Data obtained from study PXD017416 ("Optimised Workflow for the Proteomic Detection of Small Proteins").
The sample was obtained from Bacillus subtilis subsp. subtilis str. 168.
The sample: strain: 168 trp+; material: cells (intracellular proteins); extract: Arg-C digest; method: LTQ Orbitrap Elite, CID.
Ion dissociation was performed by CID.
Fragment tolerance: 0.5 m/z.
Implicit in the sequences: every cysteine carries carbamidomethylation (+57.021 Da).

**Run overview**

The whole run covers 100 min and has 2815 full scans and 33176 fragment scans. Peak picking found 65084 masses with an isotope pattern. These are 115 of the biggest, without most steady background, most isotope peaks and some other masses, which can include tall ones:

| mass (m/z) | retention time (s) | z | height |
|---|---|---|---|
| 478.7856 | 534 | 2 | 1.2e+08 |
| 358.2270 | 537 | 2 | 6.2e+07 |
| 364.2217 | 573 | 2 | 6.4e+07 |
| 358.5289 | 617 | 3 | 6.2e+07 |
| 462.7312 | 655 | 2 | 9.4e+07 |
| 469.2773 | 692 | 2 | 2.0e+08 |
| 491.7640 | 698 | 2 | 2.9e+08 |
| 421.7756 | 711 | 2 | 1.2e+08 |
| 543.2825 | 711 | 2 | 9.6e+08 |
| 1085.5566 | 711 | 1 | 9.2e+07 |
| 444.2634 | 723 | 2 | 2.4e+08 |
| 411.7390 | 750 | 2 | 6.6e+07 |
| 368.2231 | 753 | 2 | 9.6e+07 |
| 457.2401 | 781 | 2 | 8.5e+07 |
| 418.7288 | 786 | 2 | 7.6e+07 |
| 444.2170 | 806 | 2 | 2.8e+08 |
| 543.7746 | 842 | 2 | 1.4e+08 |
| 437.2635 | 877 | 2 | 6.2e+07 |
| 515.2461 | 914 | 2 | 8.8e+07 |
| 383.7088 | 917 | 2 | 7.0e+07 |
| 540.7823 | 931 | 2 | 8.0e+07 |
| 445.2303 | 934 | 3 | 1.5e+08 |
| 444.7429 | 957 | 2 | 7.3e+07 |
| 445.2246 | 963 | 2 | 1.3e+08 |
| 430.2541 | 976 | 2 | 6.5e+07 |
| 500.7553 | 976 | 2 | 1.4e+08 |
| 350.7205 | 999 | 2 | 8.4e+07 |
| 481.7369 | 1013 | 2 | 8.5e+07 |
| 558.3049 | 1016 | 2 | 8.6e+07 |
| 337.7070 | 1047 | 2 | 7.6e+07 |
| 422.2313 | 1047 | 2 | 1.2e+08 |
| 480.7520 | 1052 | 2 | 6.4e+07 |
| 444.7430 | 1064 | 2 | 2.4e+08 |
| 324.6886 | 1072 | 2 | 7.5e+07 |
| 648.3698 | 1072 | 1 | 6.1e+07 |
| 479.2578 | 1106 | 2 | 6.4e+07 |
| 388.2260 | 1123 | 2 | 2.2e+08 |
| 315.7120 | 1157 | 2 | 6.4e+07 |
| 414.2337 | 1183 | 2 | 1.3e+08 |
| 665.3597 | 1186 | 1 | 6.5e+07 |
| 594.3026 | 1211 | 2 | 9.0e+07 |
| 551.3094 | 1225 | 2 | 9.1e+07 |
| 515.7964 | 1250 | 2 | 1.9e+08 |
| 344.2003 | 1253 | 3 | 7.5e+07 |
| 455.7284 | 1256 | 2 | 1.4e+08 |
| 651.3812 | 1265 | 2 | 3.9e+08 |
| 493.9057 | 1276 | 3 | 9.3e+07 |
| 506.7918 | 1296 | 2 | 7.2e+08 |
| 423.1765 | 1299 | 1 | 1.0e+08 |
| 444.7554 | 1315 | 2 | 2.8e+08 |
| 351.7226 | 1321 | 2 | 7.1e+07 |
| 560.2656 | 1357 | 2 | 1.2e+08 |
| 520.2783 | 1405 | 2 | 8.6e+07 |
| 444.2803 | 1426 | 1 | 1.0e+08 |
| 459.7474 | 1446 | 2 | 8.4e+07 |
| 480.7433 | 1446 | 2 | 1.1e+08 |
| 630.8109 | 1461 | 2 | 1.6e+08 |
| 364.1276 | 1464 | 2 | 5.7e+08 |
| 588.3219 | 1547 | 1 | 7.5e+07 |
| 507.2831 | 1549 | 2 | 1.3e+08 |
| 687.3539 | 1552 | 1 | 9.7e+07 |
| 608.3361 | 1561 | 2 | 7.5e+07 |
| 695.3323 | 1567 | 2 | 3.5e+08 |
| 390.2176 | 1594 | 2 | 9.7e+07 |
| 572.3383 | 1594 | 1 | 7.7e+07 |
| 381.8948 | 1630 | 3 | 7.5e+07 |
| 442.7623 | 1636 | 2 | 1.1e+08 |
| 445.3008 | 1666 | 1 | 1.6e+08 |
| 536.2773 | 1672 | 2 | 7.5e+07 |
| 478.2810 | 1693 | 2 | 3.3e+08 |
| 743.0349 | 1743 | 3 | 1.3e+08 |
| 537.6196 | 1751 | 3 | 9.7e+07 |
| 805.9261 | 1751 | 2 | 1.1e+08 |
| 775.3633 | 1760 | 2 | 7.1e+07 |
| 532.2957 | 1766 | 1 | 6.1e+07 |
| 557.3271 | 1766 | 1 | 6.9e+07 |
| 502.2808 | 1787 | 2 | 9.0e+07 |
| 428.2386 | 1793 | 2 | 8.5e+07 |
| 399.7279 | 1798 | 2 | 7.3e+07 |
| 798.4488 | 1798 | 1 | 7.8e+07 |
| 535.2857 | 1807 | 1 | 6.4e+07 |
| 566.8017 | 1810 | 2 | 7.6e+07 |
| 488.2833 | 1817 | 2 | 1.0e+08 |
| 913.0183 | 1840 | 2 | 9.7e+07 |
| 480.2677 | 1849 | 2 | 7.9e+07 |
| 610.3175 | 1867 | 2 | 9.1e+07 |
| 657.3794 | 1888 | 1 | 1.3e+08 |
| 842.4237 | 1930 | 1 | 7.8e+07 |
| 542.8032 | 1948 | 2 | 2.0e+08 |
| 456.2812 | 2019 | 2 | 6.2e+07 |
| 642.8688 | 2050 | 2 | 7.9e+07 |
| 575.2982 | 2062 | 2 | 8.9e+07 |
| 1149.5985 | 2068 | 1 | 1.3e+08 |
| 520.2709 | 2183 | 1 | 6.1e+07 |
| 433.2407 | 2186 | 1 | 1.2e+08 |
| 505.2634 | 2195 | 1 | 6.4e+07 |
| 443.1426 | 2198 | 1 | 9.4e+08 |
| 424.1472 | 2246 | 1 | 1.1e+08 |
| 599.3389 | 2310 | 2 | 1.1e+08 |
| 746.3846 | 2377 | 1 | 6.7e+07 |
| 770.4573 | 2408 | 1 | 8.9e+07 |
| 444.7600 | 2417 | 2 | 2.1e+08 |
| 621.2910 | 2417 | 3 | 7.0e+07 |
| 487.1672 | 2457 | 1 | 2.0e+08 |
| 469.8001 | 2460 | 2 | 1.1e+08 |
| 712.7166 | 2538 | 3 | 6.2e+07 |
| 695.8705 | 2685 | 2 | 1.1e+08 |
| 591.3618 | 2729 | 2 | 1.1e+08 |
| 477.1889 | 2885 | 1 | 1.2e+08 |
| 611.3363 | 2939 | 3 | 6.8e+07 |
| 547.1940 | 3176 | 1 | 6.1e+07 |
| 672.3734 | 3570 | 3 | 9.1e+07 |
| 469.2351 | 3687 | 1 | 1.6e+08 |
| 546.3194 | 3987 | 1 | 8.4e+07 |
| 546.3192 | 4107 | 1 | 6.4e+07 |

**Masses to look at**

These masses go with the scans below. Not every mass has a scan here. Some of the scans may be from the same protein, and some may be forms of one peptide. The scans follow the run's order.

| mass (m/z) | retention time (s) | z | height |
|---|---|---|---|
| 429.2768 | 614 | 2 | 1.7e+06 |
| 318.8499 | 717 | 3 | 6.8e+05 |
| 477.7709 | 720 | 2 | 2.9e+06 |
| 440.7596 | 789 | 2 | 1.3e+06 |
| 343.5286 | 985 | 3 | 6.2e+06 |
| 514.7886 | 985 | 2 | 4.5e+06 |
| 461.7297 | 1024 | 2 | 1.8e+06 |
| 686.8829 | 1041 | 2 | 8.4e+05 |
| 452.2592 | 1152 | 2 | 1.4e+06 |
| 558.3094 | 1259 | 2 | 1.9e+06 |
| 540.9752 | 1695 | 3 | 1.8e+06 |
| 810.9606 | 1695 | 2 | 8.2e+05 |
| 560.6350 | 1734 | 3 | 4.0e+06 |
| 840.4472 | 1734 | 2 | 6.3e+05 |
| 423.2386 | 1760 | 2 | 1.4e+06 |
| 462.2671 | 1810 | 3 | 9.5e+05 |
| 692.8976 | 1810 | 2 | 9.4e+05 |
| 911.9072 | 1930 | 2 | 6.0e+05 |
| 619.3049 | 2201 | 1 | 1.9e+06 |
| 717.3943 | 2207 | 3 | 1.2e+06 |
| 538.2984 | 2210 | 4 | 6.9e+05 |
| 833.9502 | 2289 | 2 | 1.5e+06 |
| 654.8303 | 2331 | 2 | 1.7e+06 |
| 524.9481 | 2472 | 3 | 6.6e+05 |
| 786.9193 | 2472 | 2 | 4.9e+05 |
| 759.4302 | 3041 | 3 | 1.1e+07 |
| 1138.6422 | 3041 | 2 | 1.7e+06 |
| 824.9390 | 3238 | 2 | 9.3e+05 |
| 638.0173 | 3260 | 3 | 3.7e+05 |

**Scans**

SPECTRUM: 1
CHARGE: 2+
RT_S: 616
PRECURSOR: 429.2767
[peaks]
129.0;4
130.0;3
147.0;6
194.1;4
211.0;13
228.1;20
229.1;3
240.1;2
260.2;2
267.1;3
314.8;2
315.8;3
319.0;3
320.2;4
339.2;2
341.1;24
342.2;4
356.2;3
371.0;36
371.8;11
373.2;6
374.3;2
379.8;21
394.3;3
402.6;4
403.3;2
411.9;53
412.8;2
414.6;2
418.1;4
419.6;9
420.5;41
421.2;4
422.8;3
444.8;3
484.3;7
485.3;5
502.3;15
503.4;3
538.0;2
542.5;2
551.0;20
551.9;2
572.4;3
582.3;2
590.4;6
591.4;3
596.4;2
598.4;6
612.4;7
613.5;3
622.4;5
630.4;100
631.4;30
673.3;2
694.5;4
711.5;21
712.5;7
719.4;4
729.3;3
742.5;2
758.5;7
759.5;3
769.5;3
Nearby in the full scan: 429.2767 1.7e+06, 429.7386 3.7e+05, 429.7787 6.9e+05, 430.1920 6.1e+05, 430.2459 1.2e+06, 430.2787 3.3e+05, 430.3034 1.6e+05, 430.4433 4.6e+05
Possible identities: {"VQKELIK": 0.99}
Peak identities: y1 at 147.0; b2-NH3 at 211.0; b2 at 228.1; y2 at 260.2; b3-NH3 at 339.2; y3 at 373.2; y3 13C at 374.3; y6^2 at 379.8; prec-H2O^2 at 420.5; y4-H2O at 484.3; y4 at 502.3; y4 13C at 503.4; b5 at 598.4; y5-H2O at 612.4; y5 at 630.4; y5 13C at 631.4; b6-NH3 at 694.5; b6 at 711.5; b6 13C at 712.5; y6 at 758.5; y6 13C at 759.5

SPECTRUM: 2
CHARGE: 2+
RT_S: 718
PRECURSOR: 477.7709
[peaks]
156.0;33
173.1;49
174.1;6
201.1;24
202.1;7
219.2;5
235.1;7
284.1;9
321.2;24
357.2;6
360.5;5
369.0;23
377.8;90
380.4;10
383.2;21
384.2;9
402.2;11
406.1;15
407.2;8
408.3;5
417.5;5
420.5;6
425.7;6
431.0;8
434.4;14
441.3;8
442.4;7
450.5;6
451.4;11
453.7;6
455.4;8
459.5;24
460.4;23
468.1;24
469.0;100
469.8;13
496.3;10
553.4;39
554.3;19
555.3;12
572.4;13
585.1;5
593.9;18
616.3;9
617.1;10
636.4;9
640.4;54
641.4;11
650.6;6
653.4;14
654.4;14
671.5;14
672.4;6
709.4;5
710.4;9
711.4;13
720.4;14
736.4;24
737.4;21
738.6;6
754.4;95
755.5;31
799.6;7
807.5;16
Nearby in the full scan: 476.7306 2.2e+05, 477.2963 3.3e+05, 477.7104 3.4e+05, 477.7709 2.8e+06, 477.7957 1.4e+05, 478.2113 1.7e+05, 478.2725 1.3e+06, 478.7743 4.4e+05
Possible identities: {"SLNSGIVKH": 0.99}
Peak identities: y1 at 156.0; a2 at 173.1; b2 at 201.1; y2 at 284.1; y7^2 at 377.8; y3 at 383.2; b4 at 402.2; y8^2 at 434.4; b5-H2O at 441.3; prec-H2O^2 at 469.0; y4 at 496.3; y5 at 553.4; b6 at 572.4; y6 at 640.4; y6 13C at 641.4; b7-H2O at 653.4; b7 at 671.5; b7 13C at 672.4; y7-H2O at 736.4; y7 at 754.4; y7 13C at 755.5; b8 at 799.6

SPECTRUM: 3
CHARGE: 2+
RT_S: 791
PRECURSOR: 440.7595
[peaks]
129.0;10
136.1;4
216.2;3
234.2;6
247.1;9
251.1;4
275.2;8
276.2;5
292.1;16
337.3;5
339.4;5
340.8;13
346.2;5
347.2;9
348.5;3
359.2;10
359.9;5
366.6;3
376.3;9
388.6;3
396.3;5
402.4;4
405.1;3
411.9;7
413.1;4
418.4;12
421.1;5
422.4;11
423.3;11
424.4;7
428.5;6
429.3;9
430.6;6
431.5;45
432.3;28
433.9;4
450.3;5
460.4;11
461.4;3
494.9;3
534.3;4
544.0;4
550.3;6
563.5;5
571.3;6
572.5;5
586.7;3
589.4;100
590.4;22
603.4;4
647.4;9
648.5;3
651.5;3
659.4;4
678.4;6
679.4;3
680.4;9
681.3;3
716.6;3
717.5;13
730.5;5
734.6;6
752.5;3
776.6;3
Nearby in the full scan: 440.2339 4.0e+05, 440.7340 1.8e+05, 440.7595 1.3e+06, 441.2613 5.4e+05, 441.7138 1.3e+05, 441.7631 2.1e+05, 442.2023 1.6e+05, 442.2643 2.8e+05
Possible identities: {"YKEILSK": 0.99}
Peak identities: y1-H2O at 129.0; y2-H2O at 216.2; y2 at 234.2; b2-NH3 at 275.2; b2 at 292.1; y3 at 347.2; prec-H2O^2 at 431.5; y4 at 460.4; y4 13C at 461.4; b4 at 534.3; y5-H2O at 571.3; y5 at 589.4; y5 13C at 590.4; b5 at 647.4; b5 13C at 648.5; y6 at 717.5

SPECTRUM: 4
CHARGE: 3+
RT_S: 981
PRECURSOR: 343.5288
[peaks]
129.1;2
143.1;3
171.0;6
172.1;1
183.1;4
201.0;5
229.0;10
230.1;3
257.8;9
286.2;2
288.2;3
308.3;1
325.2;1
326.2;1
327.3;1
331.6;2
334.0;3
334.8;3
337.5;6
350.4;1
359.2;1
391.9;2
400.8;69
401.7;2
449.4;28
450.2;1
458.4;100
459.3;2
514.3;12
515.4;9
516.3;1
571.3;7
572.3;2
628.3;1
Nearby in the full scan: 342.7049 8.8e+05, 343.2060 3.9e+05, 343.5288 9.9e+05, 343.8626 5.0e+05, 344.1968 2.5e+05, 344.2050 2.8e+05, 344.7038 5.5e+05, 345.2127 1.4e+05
Possible identities: {"LDTKGPEIR": 0.99}
Peak identities: a2 at 201.0; b2 at 229.0; y4^2 at 257.8; y2 at 288.2; y7^2 at 400.8; y8-H2O^2 at 449.4; y8^2 or b4 at 458.4; y4 at 514.3; y5 at 571.3; y5 13C at 572.3

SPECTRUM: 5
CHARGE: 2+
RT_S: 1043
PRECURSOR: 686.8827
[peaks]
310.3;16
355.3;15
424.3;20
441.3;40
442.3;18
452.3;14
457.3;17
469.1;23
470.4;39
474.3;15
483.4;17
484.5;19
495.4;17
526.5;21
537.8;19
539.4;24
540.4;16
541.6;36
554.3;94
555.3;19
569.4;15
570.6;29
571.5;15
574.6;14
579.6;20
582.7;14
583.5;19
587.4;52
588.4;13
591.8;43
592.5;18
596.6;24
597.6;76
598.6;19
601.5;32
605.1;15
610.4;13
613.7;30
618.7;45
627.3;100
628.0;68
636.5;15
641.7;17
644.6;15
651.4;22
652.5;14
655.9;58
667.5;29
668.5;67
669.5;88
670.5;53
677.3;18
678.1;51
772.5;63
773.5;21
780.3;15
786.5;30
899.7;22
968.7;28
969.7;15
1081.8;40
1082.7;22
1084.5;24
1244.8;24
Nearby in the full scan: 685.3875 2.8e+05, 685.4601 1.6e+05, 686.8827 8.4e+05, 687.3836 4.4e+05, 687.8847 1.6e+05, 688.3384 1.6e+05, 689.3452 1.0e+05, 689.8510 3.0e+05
Possible identities: {"KCNALGKPVITAT": 0.99}
Peak identities: b4-NH3 at 457.3; b4 at 474.3; b10^2 at 541.6; b5-H2O at 569.4; b5 at 587.4; b5 13C at 588.4; y6 at 601.5; b6 at 644.6; prec-H2O^2 at 678.1; b7 at 772.5; b7 13C at 773.5; y8 at 786.5; y9 at 899.7; b9 at 968.7; b9 13C at 969.7; b10 at 1081.8; b10 13C at 1082.7; y11 at 1084.5; y12 at 1244.8

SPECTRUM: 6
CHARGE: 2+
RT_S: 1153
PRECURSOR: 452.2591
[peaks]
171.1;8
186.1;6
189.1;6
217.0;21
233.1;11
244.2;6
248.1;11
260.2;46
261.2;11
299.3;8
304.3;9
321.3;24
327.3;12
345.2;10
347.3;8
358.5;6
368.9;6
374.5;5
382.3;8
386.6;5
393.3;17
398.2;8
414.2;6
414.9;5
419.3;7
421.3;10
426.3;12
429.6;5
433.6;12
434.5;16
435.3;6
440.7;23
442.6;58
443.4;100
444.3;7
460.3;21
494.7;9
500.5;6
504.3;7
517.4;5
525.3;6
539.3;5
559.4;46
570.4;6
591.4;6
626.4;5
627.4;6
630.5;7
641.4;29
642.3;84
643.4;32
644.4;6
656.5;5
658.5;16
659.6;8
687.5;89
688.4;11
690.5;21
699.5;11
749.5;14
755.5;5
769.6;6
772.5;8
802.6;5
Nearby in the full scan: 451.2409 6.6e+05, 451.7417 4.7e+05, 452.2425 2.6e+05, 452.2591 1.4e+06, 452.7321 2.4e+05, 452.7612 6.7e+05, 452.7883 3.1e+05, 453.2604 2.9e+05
Possible identities: {"TDGAVLVTK": 0.99}
Peak identities: a2 at 189.1; b2 at 217.0; y2 at 248.1; b4 at 345.2; y3 at 347.3; b5-H2O at 426.3; prec-H2O^2 at 443.4; y4 at 460.3; b6-H2O at 539.3; y5 at 559.4; y6 at 630.5; b7 at 656.5; y7 at 687.5; y7 13C at 688.4; y8 at 802.6

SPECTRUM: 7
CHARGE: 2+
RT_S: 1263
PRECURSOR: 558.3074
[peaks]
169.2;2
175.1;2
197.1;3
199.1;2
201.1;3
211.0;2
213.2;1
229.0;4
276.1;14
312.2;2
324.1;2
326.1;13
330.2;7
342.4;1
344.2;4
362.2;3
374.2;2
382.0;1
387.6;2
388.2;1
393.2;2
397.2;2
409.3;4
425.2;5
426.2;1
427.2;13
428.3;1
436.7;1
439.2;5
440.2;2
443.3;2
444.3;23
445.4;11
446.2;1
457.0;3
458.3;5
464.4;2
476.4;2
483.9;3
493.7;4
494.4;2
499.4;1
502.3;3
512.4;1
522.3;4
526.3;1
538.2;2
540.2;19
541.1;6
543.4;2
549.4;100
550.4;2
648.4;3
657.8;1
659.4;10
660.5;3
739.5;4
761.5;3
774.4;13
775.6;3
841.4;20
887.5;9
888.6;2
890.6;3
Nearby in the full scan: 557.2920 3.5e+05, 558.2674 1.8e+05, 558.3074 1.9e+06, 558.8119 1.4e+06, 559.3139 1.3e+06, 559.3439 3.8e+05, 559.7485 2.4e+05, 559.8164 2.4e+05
Possible identities: {"EVLDVDAAKR": 0.99}
Peak identities: a2 at 201.1; b2 at 229.0; b3-H2O at 324.1; y6^2 at 330.2; y4-H2O at 427.2; b4-H2O at 439.2; b4-H2O 13C at 440.2; y8^2 at 444.3; y4 at 445.4; y4 13C at 446.2; prec-H2O^2 at 549.4; y6 at 659.4; y6 13C at 660.5; y7 at 774.4; y7 13C at 775.6; y8 at 887.5; y8 13C at 888.6

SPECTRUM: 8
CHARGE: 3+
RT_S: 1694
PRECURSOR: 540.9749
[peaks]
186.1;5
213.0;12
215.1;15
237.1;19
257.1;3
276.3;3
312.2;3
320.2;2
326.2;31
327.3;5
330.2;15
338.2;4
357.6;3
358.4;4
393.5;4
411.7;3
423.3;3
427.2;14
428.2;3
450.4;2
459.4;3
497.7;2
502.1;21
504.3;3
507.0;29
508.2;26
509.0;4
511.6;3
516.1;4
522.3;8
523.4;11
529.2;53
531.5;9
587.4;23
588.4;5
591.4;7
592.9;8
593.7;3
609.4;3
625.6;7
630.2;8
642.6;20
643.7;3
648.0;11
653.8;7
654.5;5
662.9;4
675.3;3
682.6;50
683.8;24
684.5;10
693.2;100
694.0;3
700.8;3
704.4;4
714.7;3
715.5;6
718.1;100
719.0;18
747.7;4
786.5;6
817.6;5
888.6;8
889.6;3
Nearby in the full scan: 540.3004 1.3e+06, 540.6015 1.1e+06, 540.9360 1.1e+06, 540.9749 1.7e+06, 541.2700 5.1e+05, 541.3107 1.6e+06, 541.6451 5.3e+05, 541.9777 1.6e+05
Possible identities: {"VHTVGDIIAKGQGIGR": 0.99}
Peak identities: y2-NH3 at 215.1; b2 at 237.1; b3-H2O at 320.2; b3 at 338.2; y9^2 at 450.4; y10^2 at 507.0; y6 at 587.4; y6 13C at 588.4; y12^2 at 592.9; b6 at 609.4; y13^2 at 642.6; y14^2 at 693.2; y7 at 715.5; y8 at 786.5

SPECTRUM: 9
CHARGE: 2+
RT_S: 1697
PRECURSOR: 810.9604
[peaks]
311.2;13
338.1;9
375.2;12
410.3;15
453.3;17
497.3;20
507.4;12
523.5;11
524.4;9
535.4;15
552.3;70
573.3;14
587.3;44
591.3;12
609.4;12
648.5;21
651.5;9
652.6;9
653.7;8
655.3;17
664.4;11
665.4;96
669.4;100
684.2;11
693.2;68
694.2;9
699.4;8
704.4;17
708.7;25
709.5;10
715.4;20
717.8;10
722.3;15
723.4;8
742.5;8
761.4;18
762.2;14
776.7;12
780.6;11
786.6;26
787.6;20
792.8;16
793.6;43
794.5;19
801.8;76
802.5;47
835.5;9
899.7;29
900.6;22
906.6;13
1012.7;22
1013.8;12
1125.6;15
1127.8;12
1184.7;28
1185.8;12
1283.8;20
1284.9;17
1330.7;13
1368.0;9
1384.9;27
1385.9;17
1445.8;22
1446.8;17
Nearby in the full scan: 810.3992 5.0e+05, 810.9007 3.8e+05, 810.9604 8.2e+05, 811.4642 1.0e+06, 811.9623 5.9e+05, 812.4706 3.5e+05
Same neutral mass as scan 8, at another charge and at about the same time. Recurring here: scan 8's b3, b6, y6, y7, y8 and y14^2.
Possible identities: {"VHTVGDIIAKGQGIGR": 0.99}
Peak identities: b3 at 338.1; y6 at 587.3; b6-H2O at 591.3; b6 at 609.4; y14^2 at 693.2; b7-H2O at 704.4; y7 at 715.4; b7 at 722.3; b7 13C at 723.4; y8 at 786.6; prec-H2O^2 at 801.8; b8 at 835.5; y9 at 899.7; y9 13C at 900.6; b9 at 906.6; y10 at 1012.7; y10 13C at 1013.8; y11 at 1127.8; y12 at 1184.7; y12 13C at 1185.8; y13 at 1283.8; y13 13C at 1284.9; y14 at 1384.9; y14 13C at 1385.9

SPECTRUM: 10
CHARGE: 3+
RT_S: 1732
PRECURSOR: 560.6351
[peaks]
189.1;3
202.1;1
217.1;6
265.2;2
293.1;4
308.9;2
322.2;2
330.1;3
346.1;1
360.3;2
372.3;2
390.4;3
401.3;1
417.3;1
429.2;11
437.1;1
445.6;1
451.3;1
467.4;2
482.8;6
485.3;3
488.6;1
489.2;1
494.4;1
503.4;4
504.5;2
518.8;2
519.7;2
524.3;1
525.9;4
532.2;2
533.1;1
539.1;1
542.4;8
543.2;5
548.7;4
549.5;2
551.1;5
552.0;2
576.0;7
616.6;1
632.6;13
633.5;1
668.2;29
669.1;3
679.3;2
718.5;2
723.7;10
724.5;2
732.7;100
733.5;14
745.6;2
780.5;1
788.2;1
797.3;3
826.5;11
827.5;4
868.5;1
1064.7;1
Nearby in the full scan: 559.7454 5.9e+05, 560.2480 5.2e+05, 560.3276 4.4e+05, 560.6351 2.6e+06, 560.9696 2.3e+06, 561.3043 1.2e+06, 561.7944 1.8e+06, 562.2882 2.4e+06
Possible identities: {"SEEALNYKEILSKR": 0.99}
Peak identities: a2 at 189.1; b2 at 217.1; y5^2 at 308.9; y3 at 390.4; y7-NH3^2 at 429.2; y4-H2O at 485.3; y4 at 503.4; y9^2 at 576.0; y10^2 at 632.6; y11^2 at 668.2; y12-H2O^2 at 723.7; y12^2 at 732.7; y13^2 at 797.3

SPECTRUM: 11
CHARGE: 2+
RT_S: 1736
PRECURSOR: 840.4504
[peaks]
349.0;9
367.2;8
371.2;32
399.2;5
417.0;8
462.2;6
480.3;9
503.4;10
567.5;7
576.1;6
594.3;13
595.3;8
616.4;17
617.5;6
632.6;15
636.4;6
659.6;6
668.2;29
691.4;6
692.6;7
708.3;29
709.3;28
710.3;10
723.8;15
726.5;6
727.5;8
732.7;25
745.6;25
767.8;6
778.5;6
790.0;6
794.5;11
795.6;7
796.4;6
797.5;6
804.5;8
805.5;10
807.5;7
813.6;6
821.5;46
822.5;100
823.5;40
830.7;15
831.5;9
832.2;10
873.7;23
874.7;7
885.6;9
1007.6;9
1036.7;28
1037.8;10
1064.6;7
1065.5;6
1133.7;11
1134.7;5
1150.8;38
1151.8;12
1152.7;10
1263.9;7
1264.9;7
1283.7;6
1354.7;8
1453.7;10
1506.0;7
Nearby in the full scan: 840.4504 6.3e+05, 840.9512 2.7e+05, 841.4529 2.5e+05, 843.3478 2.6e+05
Same neutral mass as scan 10, in a different charge state and at about the same time. Shared peaks include that scan's y4, y9^2, y10^2, y11^2 and y12^2.
Possible identities: {"SEEALNYKEILSKR": 0.99}
Peak identities: b4-H2O at 399.2; y4 at 503.4; y9^2 at 576.1; y5 at 616.4; y5 13C at 617.5; y10^2 at 632.6; y11^2 at 668.2; y6-H2O at 727.5; y12^2 at 732.7; y6 at 745.6; b7 at 807.5; y7 at 873.7; y7 13C at 874.7; y8 at 1036.7; y8 13C at 1037.8; b9 at 1064.6; y9-NH3 at 1133.7; y9-NH3 13C at 1134.7; y9 at 1150.8; y9 13C at 1151.8; y10 at 1263.9; y10 13C at 1264.9; b13 at 1506.0

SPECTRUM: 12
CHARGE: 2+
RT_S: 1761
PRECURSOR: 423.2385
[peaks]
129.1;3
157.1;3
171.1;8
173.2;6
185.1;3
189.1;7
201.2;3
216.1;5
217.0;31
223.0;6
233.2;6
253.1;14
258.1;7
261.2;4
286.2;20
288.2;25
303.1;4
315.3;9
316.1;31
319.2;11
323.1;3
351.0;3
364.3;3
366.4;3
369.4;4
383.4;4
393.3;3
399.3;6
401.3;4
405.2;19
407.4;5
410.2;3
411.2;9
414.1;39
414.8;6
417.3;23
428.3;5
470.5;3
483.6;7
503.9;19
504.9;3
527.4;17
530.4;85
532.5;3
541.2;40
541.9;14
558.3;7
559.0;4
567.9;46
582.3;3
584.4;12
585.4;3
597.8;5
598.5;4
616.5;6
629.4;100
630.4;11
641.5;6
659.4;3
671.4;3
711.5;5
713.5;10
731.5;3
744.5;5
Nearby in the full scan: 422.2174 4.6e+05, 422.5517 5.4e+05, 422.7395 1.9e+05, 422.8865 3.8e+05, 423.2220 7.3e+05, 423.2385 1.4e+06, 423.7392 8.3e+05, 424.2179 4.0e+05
Possible identities: {"TDVLEIR": 0.99}
Peak identities: y1-H2O at 157.1; a2 at 189.1; b2 at 217.0; y2 or a3 at 288.2; y5^2 at 315.3; b3 at 316.1; y3-H2O at 399.3; a4 at 401.3; b4-H2O at 411.2; prec-H2O^2 at 414.1; y3 at 417.3; y4 at 530.4; b5 at 558.3; y5 at 629.4; y5 13C at 630.4; b6 at 671.4; y6 at 744.5

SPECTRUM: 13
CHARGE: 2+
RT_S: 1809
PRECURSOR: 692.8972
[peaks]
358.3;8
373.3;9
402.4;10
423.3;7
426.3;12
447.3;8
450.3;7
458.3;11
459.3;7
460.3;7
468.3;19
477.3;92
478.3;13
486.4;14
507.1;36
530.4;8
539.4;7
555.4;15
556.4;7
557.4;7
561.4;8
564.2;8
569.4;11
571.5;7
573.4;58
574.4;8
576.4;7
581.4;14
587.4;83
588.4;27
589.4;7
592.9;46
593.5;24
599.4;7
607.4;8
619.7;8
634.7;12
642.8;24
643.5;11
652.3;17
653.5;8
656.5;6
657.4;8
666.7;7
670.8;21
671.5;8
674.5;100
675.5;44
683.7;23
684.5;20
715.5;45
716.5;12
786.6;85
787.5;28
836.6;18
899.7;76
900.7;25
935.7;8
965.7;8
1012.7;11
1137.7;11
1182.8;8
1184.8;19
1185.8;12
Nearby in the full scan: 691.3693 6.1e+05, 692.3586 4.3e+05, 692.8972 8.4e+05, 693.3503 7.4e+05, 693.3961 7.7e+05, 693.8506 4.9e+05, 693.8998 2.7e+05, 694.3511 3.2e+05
Against scan 8, this peptide measures about 236.12 Da lighter. Recurring here: that scan's y6, y7, y8, y9^2, y10^2, y12^2 and y13^2. Moved by the same mass: scan 8's b6 to 373.3 (b4 here).
Possible identities: {"TVGDIIAKGQGIGR": 0.99}
Peak identities: y7^2 at 358.3; b4 at 373.3; y4 at 402.4; y9^2 at 450.3; a5 at 458.3; b5-H2O at 468.3; b5 at 486.4; y10^2 at 507.1; y5 at 530.4; y6-H2O at 569.4; a6 at 571.5; b6-H2O at 581.4; y6 at 587.4; y6 13C at 588.4; y12^2 at 592.9; b6 at 599.4; y13^2 at 642.8; y7 at 715.5; y7 13C at 716.5; y8 at 786.6; y8 13C at 787.5; y9 at 899.7; y9 13C at 900.7; b10-H2O at 965.7; y10 at 1012.7; a13 at 1182.8; y12 at 1184.8; y12 13C at 1185.8

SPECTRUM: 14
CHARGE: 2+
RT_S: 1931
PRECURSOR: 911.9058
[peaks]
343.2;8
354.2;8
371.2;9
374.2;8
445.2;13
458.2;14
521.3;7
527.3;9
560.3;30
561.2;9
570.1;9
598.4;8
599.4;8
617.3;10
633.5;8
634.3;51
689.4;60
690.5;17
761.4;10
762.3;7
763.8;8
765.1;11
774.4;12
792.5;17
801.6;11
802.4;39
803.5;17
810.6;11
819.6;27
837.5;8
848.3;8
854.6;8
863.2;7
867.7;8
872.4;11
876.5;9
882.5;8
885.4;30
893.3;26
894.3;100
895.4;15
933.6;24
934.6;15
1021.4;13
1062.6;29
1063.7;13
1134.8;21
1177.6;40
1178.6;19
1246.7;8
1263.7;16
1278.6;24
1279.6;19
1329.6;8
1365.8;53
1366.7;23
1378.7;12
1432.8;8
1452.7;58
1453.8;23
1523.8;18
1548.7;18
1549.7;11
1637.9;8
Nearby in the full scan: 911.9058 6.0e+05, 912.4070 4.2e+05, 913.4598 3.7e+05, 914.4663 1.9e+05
Possible identities: {"GQNASSTDEMLEDAVQK": 0.99}
Peak identities: a4 at 343.2; b4-NH3 at 354.2; b4 at 371.2; y3 at 374.2; y4 at 445.2; b5 at 458.2; b6-H2O at 527.3; y5 at 560.3; y5 13C at 561.2; y6 at 689.4; y6 13C at 690.5; b8 at 761.4; y7 at 802.4; y7 13C at 803.5; y15-H2O^2 at 810.6; y15^2 at 819.6; b9-H2O at 872.4; y8 at 933.6; y8 13C at 934.6; b10 at 1021.4; y9 at 1062.6; y9 13C at 1063.7; y10 at 1177.6; y10 13C at 1178.6; b12-NH3 at 1246.7; b12 at 1263.7; y11 at 1278.6; y11 13C at 1279.6; y12 at 1365.8; y12 13C at 1366.7; b13 at 1378.7; b14-NH3 at 1432.8; y13 at 1452.7; y13 13C at 1453.8; y14 at 1523.8; b15 at 1548.7; b15 13C at 1549.7; y15 at 1637.9

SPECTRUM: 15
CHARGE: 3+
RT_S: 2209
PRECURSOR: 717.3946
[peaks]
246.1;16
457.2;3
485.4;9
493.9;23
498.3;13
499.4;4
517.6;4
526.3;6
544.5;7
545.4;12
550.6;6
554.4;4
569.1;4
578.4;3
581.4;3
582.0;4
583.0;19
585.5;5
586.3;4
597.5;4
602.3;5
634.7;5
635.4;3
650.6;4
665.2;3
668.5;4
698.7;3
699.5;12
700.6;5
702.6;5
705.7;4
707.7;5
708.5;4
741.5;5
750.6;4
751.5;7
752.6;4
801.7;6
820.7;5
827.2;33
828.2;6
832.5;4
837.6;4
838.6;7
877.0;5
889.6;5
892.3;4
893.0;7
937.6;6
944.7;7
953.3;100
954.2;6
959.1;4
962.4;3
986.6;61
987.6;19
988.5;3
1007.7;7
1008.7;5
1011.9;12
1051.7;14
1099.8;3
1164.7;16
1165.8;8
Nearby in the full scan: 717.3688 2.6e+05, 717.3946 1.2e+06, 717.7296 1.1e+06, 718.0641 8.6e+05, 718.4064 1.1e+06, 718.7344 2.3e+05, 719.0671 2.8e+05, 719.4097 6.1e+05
Possible identities: {"KGVNVPGVSVNLPGITEKDAR": 0.99}
Peak identities: y2 at 246.1; y9^2 at 493.9; b5 at 498.3; b5 13C at 499.4; b11^2 at 526.3; y10^2 at 550.6; b6-NH3 at 578.4; b12^2 at 583.0; b7-NH3 at 635.4; b8 at 751.5; b8 13C at 752.6; y16^2 at 827.2; y7 at 832.5; b9 at 838.6; y8 at 889.6; b10 at 937.6; b19^2 at 953.3; y9 at 986.6; y9 13C at 987.6; y20^2 at 1011.9; b11 at 1051.7; b12 at 1164.7; b12 13C at 1165.8

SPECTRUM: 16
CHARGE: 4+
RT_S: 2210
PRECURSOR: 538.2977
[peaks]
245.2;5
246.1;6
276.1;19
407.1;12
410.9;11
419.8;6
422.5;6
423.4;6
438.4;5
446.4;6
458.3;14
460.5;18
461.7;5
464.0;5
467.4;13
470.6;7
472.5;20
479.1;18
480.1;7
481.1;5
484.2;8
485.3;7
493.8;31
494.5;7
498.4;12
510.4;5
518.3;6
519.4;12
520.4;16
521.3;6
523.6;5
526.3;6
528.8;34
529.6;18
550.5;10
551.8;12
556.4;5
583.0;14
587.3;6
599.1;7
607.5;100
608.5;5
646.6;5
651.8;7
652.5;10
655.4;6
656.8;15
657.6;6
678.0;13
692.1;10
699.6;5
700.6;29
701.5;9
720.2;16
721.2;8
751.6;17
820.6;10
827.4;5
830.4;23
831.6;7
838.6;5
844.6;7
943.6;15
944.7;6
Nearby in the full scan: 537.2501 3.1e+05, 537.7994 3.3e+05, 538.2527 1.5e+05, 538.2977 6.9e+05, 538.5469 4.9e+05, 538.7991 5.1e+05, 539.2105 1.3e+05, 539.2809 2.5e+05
Same neutral mass as scan 15, in a different charge state and at about the same time. Recurring here: scan 15's b5, b8, b9, b11^2, b12^2, y2, y9^2 and y10^2.
Possible identities: {"KGVNVPGVSVNLPGITEKDAR": 0.90}
Peak identities: y2 at 246.1; b10-H2O^2 at 460.5; y13^3 at 467.4; y9^2 at 493.8; b5 at 498.4; y15^3 at 519.4; b11^2 at 526.3; y10^2 at 550.5; y16^3 at 551.8; b12^2 at 583.0; y11^2 at 607.5; b7 at 652.5; y12^2 at 656.8; y13^2 at 700.6; b8 at 751.6; b9 at 838.6

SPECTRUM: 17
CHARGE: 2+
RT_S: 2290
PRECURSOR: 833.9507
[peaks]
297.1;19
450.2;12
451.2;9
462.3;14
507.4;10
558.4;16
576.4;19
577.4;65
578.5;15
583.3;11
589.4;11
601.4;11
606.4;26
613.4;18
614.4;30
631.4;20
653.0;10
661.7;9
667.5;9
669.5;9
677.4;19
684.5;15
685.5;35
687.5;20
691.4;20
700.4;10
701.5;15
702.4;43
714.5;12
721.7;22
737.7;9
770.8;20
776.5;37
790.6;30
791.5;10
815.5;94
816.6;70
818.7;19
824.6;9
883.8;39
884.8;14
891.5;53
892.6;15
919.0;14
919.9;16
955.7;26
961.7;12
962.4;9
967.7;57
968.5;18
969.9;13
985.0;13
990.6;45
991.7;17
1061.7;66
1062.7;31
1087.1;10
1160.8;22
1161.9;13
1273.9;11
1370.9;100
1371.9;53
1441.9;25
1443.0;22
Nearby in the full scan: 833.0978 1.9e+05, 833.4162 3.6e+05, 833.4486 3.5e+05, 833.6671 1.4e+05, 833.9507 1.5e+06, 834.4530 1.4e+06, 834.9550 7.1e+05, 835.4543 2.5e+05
Possible identities: {"PQAPIVAVTVNDSISR": 0.99}
Peak identities: b3 at 297.1; y4 at 462.3; b5 at 507.4; y5 at 577.4; b6-NH3 at 589.4; b6 at 606.4; b7 at 677.4; y6 at 691.4; y14^2 at 721.7; b8 at 776.5; y7 at 790.6; y7 13C at 791.5; y8 at 891.5; y8 13C at 892.6; y9 at 990.6; y9 13C at 991.7; y10 at 1061.7; y10 13C at 1062.7; y11 at 1160.8; y11 13C at 1161.9; y12 at 1273.9; y13 at 1370.9; y13 13C at 1371.9; y14 at 1441.9; y14 13C at 1443.0

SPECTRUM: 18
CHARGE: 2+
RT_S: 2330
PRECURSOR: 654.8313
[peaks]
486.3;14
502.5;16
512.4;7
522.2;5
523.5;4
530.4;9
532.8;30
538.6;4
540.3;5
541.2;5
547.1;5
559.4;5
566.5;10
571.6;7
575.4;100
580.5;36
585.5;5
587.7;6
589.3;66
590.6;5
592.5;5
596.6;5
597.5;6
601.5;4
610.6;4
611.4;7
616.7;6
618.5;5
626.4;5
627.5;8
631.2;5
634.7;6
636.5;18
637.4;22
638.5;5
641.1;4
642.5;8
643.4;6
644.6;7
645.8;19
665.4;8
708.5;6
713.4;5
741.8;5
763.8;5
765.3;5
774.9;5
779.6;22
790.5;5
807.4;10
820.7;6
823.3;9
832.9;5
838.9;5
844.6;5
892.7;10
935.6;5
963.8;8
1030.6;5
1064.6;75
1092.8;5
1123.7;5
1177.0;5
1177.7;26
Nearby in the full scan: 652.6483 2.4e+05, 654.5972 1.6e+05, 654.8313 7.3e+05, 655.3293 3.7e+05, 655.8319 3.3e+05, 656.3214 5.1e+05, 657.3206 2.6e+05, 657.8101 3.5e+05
Compared with scan 11, the neutral mass is about 371.24 Da lighter. Recurring here: scan 11's b7 and b9. Shifted by that mass: that scan's y7 to 502.5 (y4 here), y8 to 665.4 (y5 here), y9 to 779.6 (y6 here), y10 to 892.7 (y7 here).
Possible identities: {"SEEALNYKEIL": 0.99}
Peak identities: y4 at 502.5; b5-H2O at 512.4; b5 at 530.4; b9^2 at 532.8; b10-H2O^2 at 580.5; b10^2 at 589.3; y10^2 at 611.4; b6-H2O at 626.4; prec-H2O^2 at 645.8; y5 at 665.4; y6 at 779.6; b7-NH3 at 790.5; b7 at 807.4; y7 at 892.7; b8 at 935.6; y8 at 963.8; b9 at 1064.6; b10 at 1177.7

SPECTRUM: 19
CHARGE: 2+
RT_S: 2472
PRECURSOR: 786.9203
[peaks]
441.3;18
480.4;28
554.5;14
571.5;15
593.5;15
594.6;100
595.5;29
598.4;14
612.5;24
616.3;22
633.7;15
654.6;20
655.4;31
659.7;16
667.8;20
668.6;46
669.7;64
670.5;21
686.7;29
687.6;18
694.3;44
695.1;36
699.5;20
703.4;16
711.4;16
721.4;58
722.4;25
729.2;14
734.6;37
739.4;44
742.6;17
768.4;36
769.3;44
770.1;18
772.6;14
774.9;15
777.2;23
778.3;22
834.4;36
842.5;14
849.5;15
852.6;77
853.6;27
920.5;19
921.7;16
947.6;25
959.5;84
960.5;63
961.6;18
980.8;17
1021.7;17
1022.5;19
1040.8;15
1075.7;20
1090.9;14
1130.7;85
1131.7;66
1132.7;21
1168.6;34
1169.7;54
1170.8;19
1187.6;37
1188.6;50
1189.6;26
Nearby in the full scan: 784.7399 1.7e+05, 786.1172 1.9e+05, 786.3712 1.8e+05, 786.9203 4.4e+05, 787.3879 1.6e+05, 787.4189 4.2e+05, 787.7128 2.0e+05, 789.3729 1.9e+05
Possible identities: {"LAALEKLLKQDDES": 0.98}
Peak identities: a6 at 598.4; y6-H2O at 703.4; y6 at 721.4; b13^2 at 734.6; b7 at 739.4; y7 at 834.4; b8 at 852.6; b8 13C at 853.6; y8 at 947.6; b9 at 980.8; y9 at 1075.7

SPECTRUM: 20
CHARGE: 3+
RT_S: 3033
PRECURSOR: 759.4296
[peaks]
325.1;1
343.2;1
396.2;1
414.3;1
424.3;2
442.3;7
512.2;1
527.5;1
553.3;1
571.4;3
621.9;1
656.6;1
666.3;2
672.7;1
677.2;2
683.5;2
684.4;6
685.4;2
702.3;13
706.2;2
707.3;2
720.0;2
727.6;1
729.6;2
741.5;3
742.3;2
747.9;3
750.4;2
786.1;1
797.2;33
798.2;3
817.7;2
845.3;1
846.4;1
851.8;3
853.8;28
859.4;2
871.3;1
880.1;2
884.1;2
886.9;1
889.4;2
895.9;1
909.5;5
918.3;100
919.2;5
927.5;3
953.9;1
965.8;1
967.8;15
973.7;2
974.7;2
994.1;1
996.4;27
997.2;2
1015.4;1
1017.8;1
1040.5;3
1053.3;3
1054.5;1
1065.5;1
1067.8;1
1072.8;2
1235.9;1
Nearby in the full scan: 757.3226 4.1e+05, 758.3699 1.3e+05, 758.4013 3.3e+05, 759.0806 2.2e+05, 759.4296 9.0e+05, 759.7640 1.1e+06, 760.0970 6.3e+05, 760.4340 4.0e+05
Possible identities: {"GDLGVEIPAEEVPLVQKELIK": 0.90}
Peak identities: b5 at 442.3; b6 at 571.4; b7 at 684.4; b7 13C at 685.4; y19^3 at 702.3; y6-NH3 at 741.5; y14^2 at 797.2; y15^2 at 853.8; y16^2 at 918.3; y17^2 at 967.8; y18^2 at 996.4

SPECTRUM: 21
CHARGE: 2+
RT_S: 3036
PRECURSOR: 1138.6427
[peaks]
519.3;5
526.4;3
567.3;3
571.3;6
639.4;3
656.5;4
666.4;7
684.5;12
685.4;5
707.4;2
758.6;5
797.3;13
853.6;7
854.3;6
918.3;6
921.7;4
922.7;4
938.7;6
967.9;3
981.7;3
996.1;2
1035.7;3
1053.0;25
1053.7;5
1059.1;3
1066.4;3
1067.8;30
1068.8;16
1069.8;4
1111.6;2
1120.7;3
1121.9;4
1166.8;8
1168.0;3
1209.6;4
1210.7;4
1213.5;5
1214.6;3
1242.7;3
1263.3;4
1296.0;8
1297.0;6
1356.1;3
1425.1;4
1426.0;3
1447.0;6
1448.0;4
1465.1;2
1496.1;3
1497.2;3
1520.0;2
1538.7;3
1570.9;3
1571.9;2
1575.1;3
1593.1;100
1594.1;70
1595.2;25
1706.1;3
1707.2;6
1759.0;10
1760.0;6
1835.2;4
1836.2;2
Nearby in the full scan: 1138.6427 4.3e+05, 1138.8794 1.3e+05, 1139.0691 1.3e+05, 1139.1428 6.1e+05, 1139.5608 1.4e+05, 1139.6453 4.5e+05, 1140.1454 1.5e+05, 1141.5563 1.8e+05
Same neutral mass as scan 20, in a different charge state and at about the same time. Recurring here: that scan's b6, b7, y14^2, y15^2 and y16^2.
Possible identities: {"GDLGVEIPAEEVPLVQKELIK": 0.99}
Peak identities: b6 at 571.3; a7 at 656.5; b7-H2O at 666.4; b7 at 684.5; b7 13C at 685.4; y6 at 758.6; y14^2 at 797.3; y15^2 at 853.6; y16^2 at 918.3; y19^2 at 1053.0; y9 at 1067.8; y9 13C at 1068.8; y10 at 1166.8; y10 13C at 1168.0; b12 at 1209.6; y11 at 1296.0; y11 13C at 1297.0; y13 at 1496.1; y13 13C at 1497.2; y14 at 1593.1; y14 13C at 1594.1; y15 at 1706.1; y16 at 1835.2; y16 13C at 1836.2

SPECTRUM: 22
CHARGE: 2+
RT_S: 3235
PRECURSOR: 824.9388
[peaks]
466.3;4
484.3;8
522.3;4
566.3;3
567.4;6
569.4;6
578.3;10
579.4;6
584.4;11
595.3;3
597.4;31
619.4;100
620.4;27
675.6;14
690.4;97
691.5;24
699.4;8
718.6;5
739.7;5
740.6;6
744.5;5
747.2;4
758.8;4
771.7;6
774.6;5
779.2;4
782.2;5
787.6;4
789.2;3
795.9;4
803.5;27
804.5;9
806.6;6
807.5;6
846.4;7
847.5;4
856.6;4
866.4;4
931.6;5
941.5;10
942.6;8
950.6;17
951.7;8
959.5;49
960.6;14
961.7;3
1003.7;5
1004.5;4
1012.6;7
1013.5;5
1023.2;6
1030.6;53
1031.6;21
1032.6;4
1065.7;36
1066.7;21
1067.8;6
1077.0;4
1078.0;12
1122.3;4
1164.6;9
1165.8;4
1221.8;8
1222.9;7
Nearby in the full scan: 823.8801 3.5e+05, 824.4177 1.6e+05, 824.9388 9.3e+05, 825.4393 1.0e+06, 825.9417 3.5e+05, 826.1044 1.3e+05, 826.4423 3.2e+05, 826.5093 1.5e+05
Possible identities: {"GIEQGVDFIAPSFIR": 0.99}
Peak identities: y4 at 522.3; b6-H2O at 566.3; b6-NH3 at 567.4; b6 at 584.4; y5 at 619.4; y5 13C at 620.4; y12^2 at 675.6; y6 at 690.4; y6 13C at 691.5; b7 at 699.4; y7 at 803.5; y7 13C at 804.5; b8 at 846.4; b8 13C at 847.5; b9-H2O at 941.5; y8 at 950.6; y8 13C at 951.7; b9 at 959.5; b9 13C at 960.6; b10-H2O at 1012.6; b10 at 1030.6; b10 13C at 1031.6; y9 at 1065.7; y9 13C at 1066.7; y10 at 1164.6; y10 13C at 1165.8; y11 at 1221.8; y11 13C at 1222.9

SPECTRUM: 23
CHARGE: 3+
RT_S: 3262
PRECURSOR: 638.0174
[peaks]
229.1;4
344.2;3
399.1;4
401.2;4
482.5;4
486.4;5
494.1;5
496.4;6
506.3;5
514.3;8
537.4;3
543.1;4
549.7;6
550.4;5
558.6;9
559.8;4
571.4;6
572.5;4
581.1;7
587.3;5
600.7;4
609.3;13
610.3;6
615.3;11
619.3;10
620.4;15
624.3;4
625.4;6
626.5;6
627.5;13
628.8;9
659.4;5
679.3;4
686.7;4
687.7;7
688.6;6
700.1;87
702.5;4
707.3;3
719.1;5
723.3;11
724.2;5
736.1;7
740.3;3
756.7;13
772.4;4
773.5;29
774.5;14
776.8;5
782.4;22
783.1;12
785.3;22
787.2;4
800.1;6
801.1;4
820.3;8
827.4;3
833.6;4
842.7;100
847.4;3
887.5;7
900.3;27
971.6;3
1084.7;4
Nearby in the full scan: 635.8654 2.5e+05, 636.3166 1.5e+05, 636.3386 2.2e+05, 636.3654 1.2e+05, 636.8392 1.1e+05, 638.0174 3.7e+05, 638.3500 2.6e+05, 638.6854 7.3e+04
Relative to scan 7, this peptide measures about 796.43 Da heavier. The peaks in common include scan 7's y6 and y8. Shifted by that mass, divided by the ion's charge: that scan's y8^2 to 842.7 (y16^2 here).
Possible identities: {"LDDGLIGLEVLDVDAAKR": 0.99}
Peak identities: b2 at 229.1; b3 at 344.2; b4 at 401.2; b5-H2O at 496.4; b5 at 514.3; y10^2 at 558.6; b6-H2O at 609.3; b6-H2O 13C at 610.3; y11^2 at 615.3; b12^2 or b6 at 627.5; y6 at 659.4; y13^2 at 700.1; y14^2 at 756.7; y15^2 at 785.3; y16^2 at 842.7; y8 at 887.5; y17^2 at 900.3

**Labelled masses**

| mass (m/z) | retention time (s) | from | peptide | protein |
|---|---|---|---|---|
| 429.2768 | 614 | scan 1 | VQKELIK | pyk |
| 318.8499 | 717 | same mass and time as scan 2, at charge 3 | SLNSGIVKH | pyk |
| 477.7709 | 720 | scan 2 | SLNSGIVKH | pyk |
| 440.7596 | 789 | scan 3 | YKEILSK | pyk |
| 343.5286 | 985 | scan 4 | LDTKGPEIR | pyk |
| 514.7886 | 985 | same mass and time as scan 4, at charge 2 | LDTKGPEIR | pyk |
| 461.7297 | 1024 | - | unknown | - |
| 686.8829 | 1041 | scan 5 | KCNALGKPVITAT | pyk |
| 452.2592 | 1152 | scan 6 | TDGAVLVTK | pyk |
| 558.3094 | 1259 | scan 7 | EVLDVDAAKR | pyk |
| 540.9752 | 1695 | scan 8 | VHTVGDIIAKGQGIGR | pyk |
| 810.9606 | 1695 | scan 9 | VHTVGDIIAKGQGIGR | pyk |
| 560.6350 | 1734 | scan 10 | SEEALNYKEILSKR | pyk |
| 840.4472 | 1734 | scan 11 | SEEALNYKEILSKR | pyk |
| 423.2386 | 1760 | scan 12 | TDVLEIR | pyk |
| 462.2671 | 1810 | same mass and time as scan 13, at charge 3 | TVGDIIAKGQGIGR | pyk |
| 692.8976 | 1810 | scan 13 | TVGDIIAKGQGIGR | pyk |
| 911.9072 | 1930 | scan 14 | GQNASSTDEMLEDAVQK | pyk |
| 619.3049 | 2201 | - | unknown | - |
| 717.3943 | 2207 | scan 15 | KGVNVPGVSVNLPGITEKDAR | pyk |
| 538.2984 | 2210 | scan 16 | KGVNVPGVSVNLPGITEKDAR | pyk |
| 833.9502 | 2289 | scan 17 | PQAPIVAVTVNDSISR | pyk |
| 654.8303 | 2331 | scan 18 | SEEALNYKEIL | pyk |
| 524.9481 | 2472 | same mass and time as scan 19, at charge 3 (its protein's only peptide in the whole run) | LAALEKLLKQDDES | ylbN (rests on one peptide) |
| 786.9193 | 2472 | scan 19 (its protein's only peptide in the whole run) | LAALEKLLKQDDES | ylbN (rests on one peptide) |
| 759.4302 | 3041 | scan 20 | GDLGVEIPAEEVPLVQKELIK | pyk |
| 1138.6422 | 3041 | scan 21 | GDLGVEIPAEEVPLVQKELIK | pyk |
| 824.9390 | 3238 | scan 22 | GIEQGVDFIAPSFIR | pyk |
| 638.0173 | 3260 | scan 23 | LDDGLIGLEVLDVDAAKR | pyk |

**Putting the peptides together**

- Scans 1, 2, 3, 4, 5, 6, 7, 8, 9, 10, 11, 12, 13, 14, 15, 16, 17, 18, 20, 21, 22 and 23: 18 peptides of Pyruvate kinase (pyk, P80885). These scans cover residues 65-73, 123-140, 156-176, 181-195, 198-204, 245-278, 335-348, 394-409, 422-447, 469-484 and 505-513 of its 585 residues.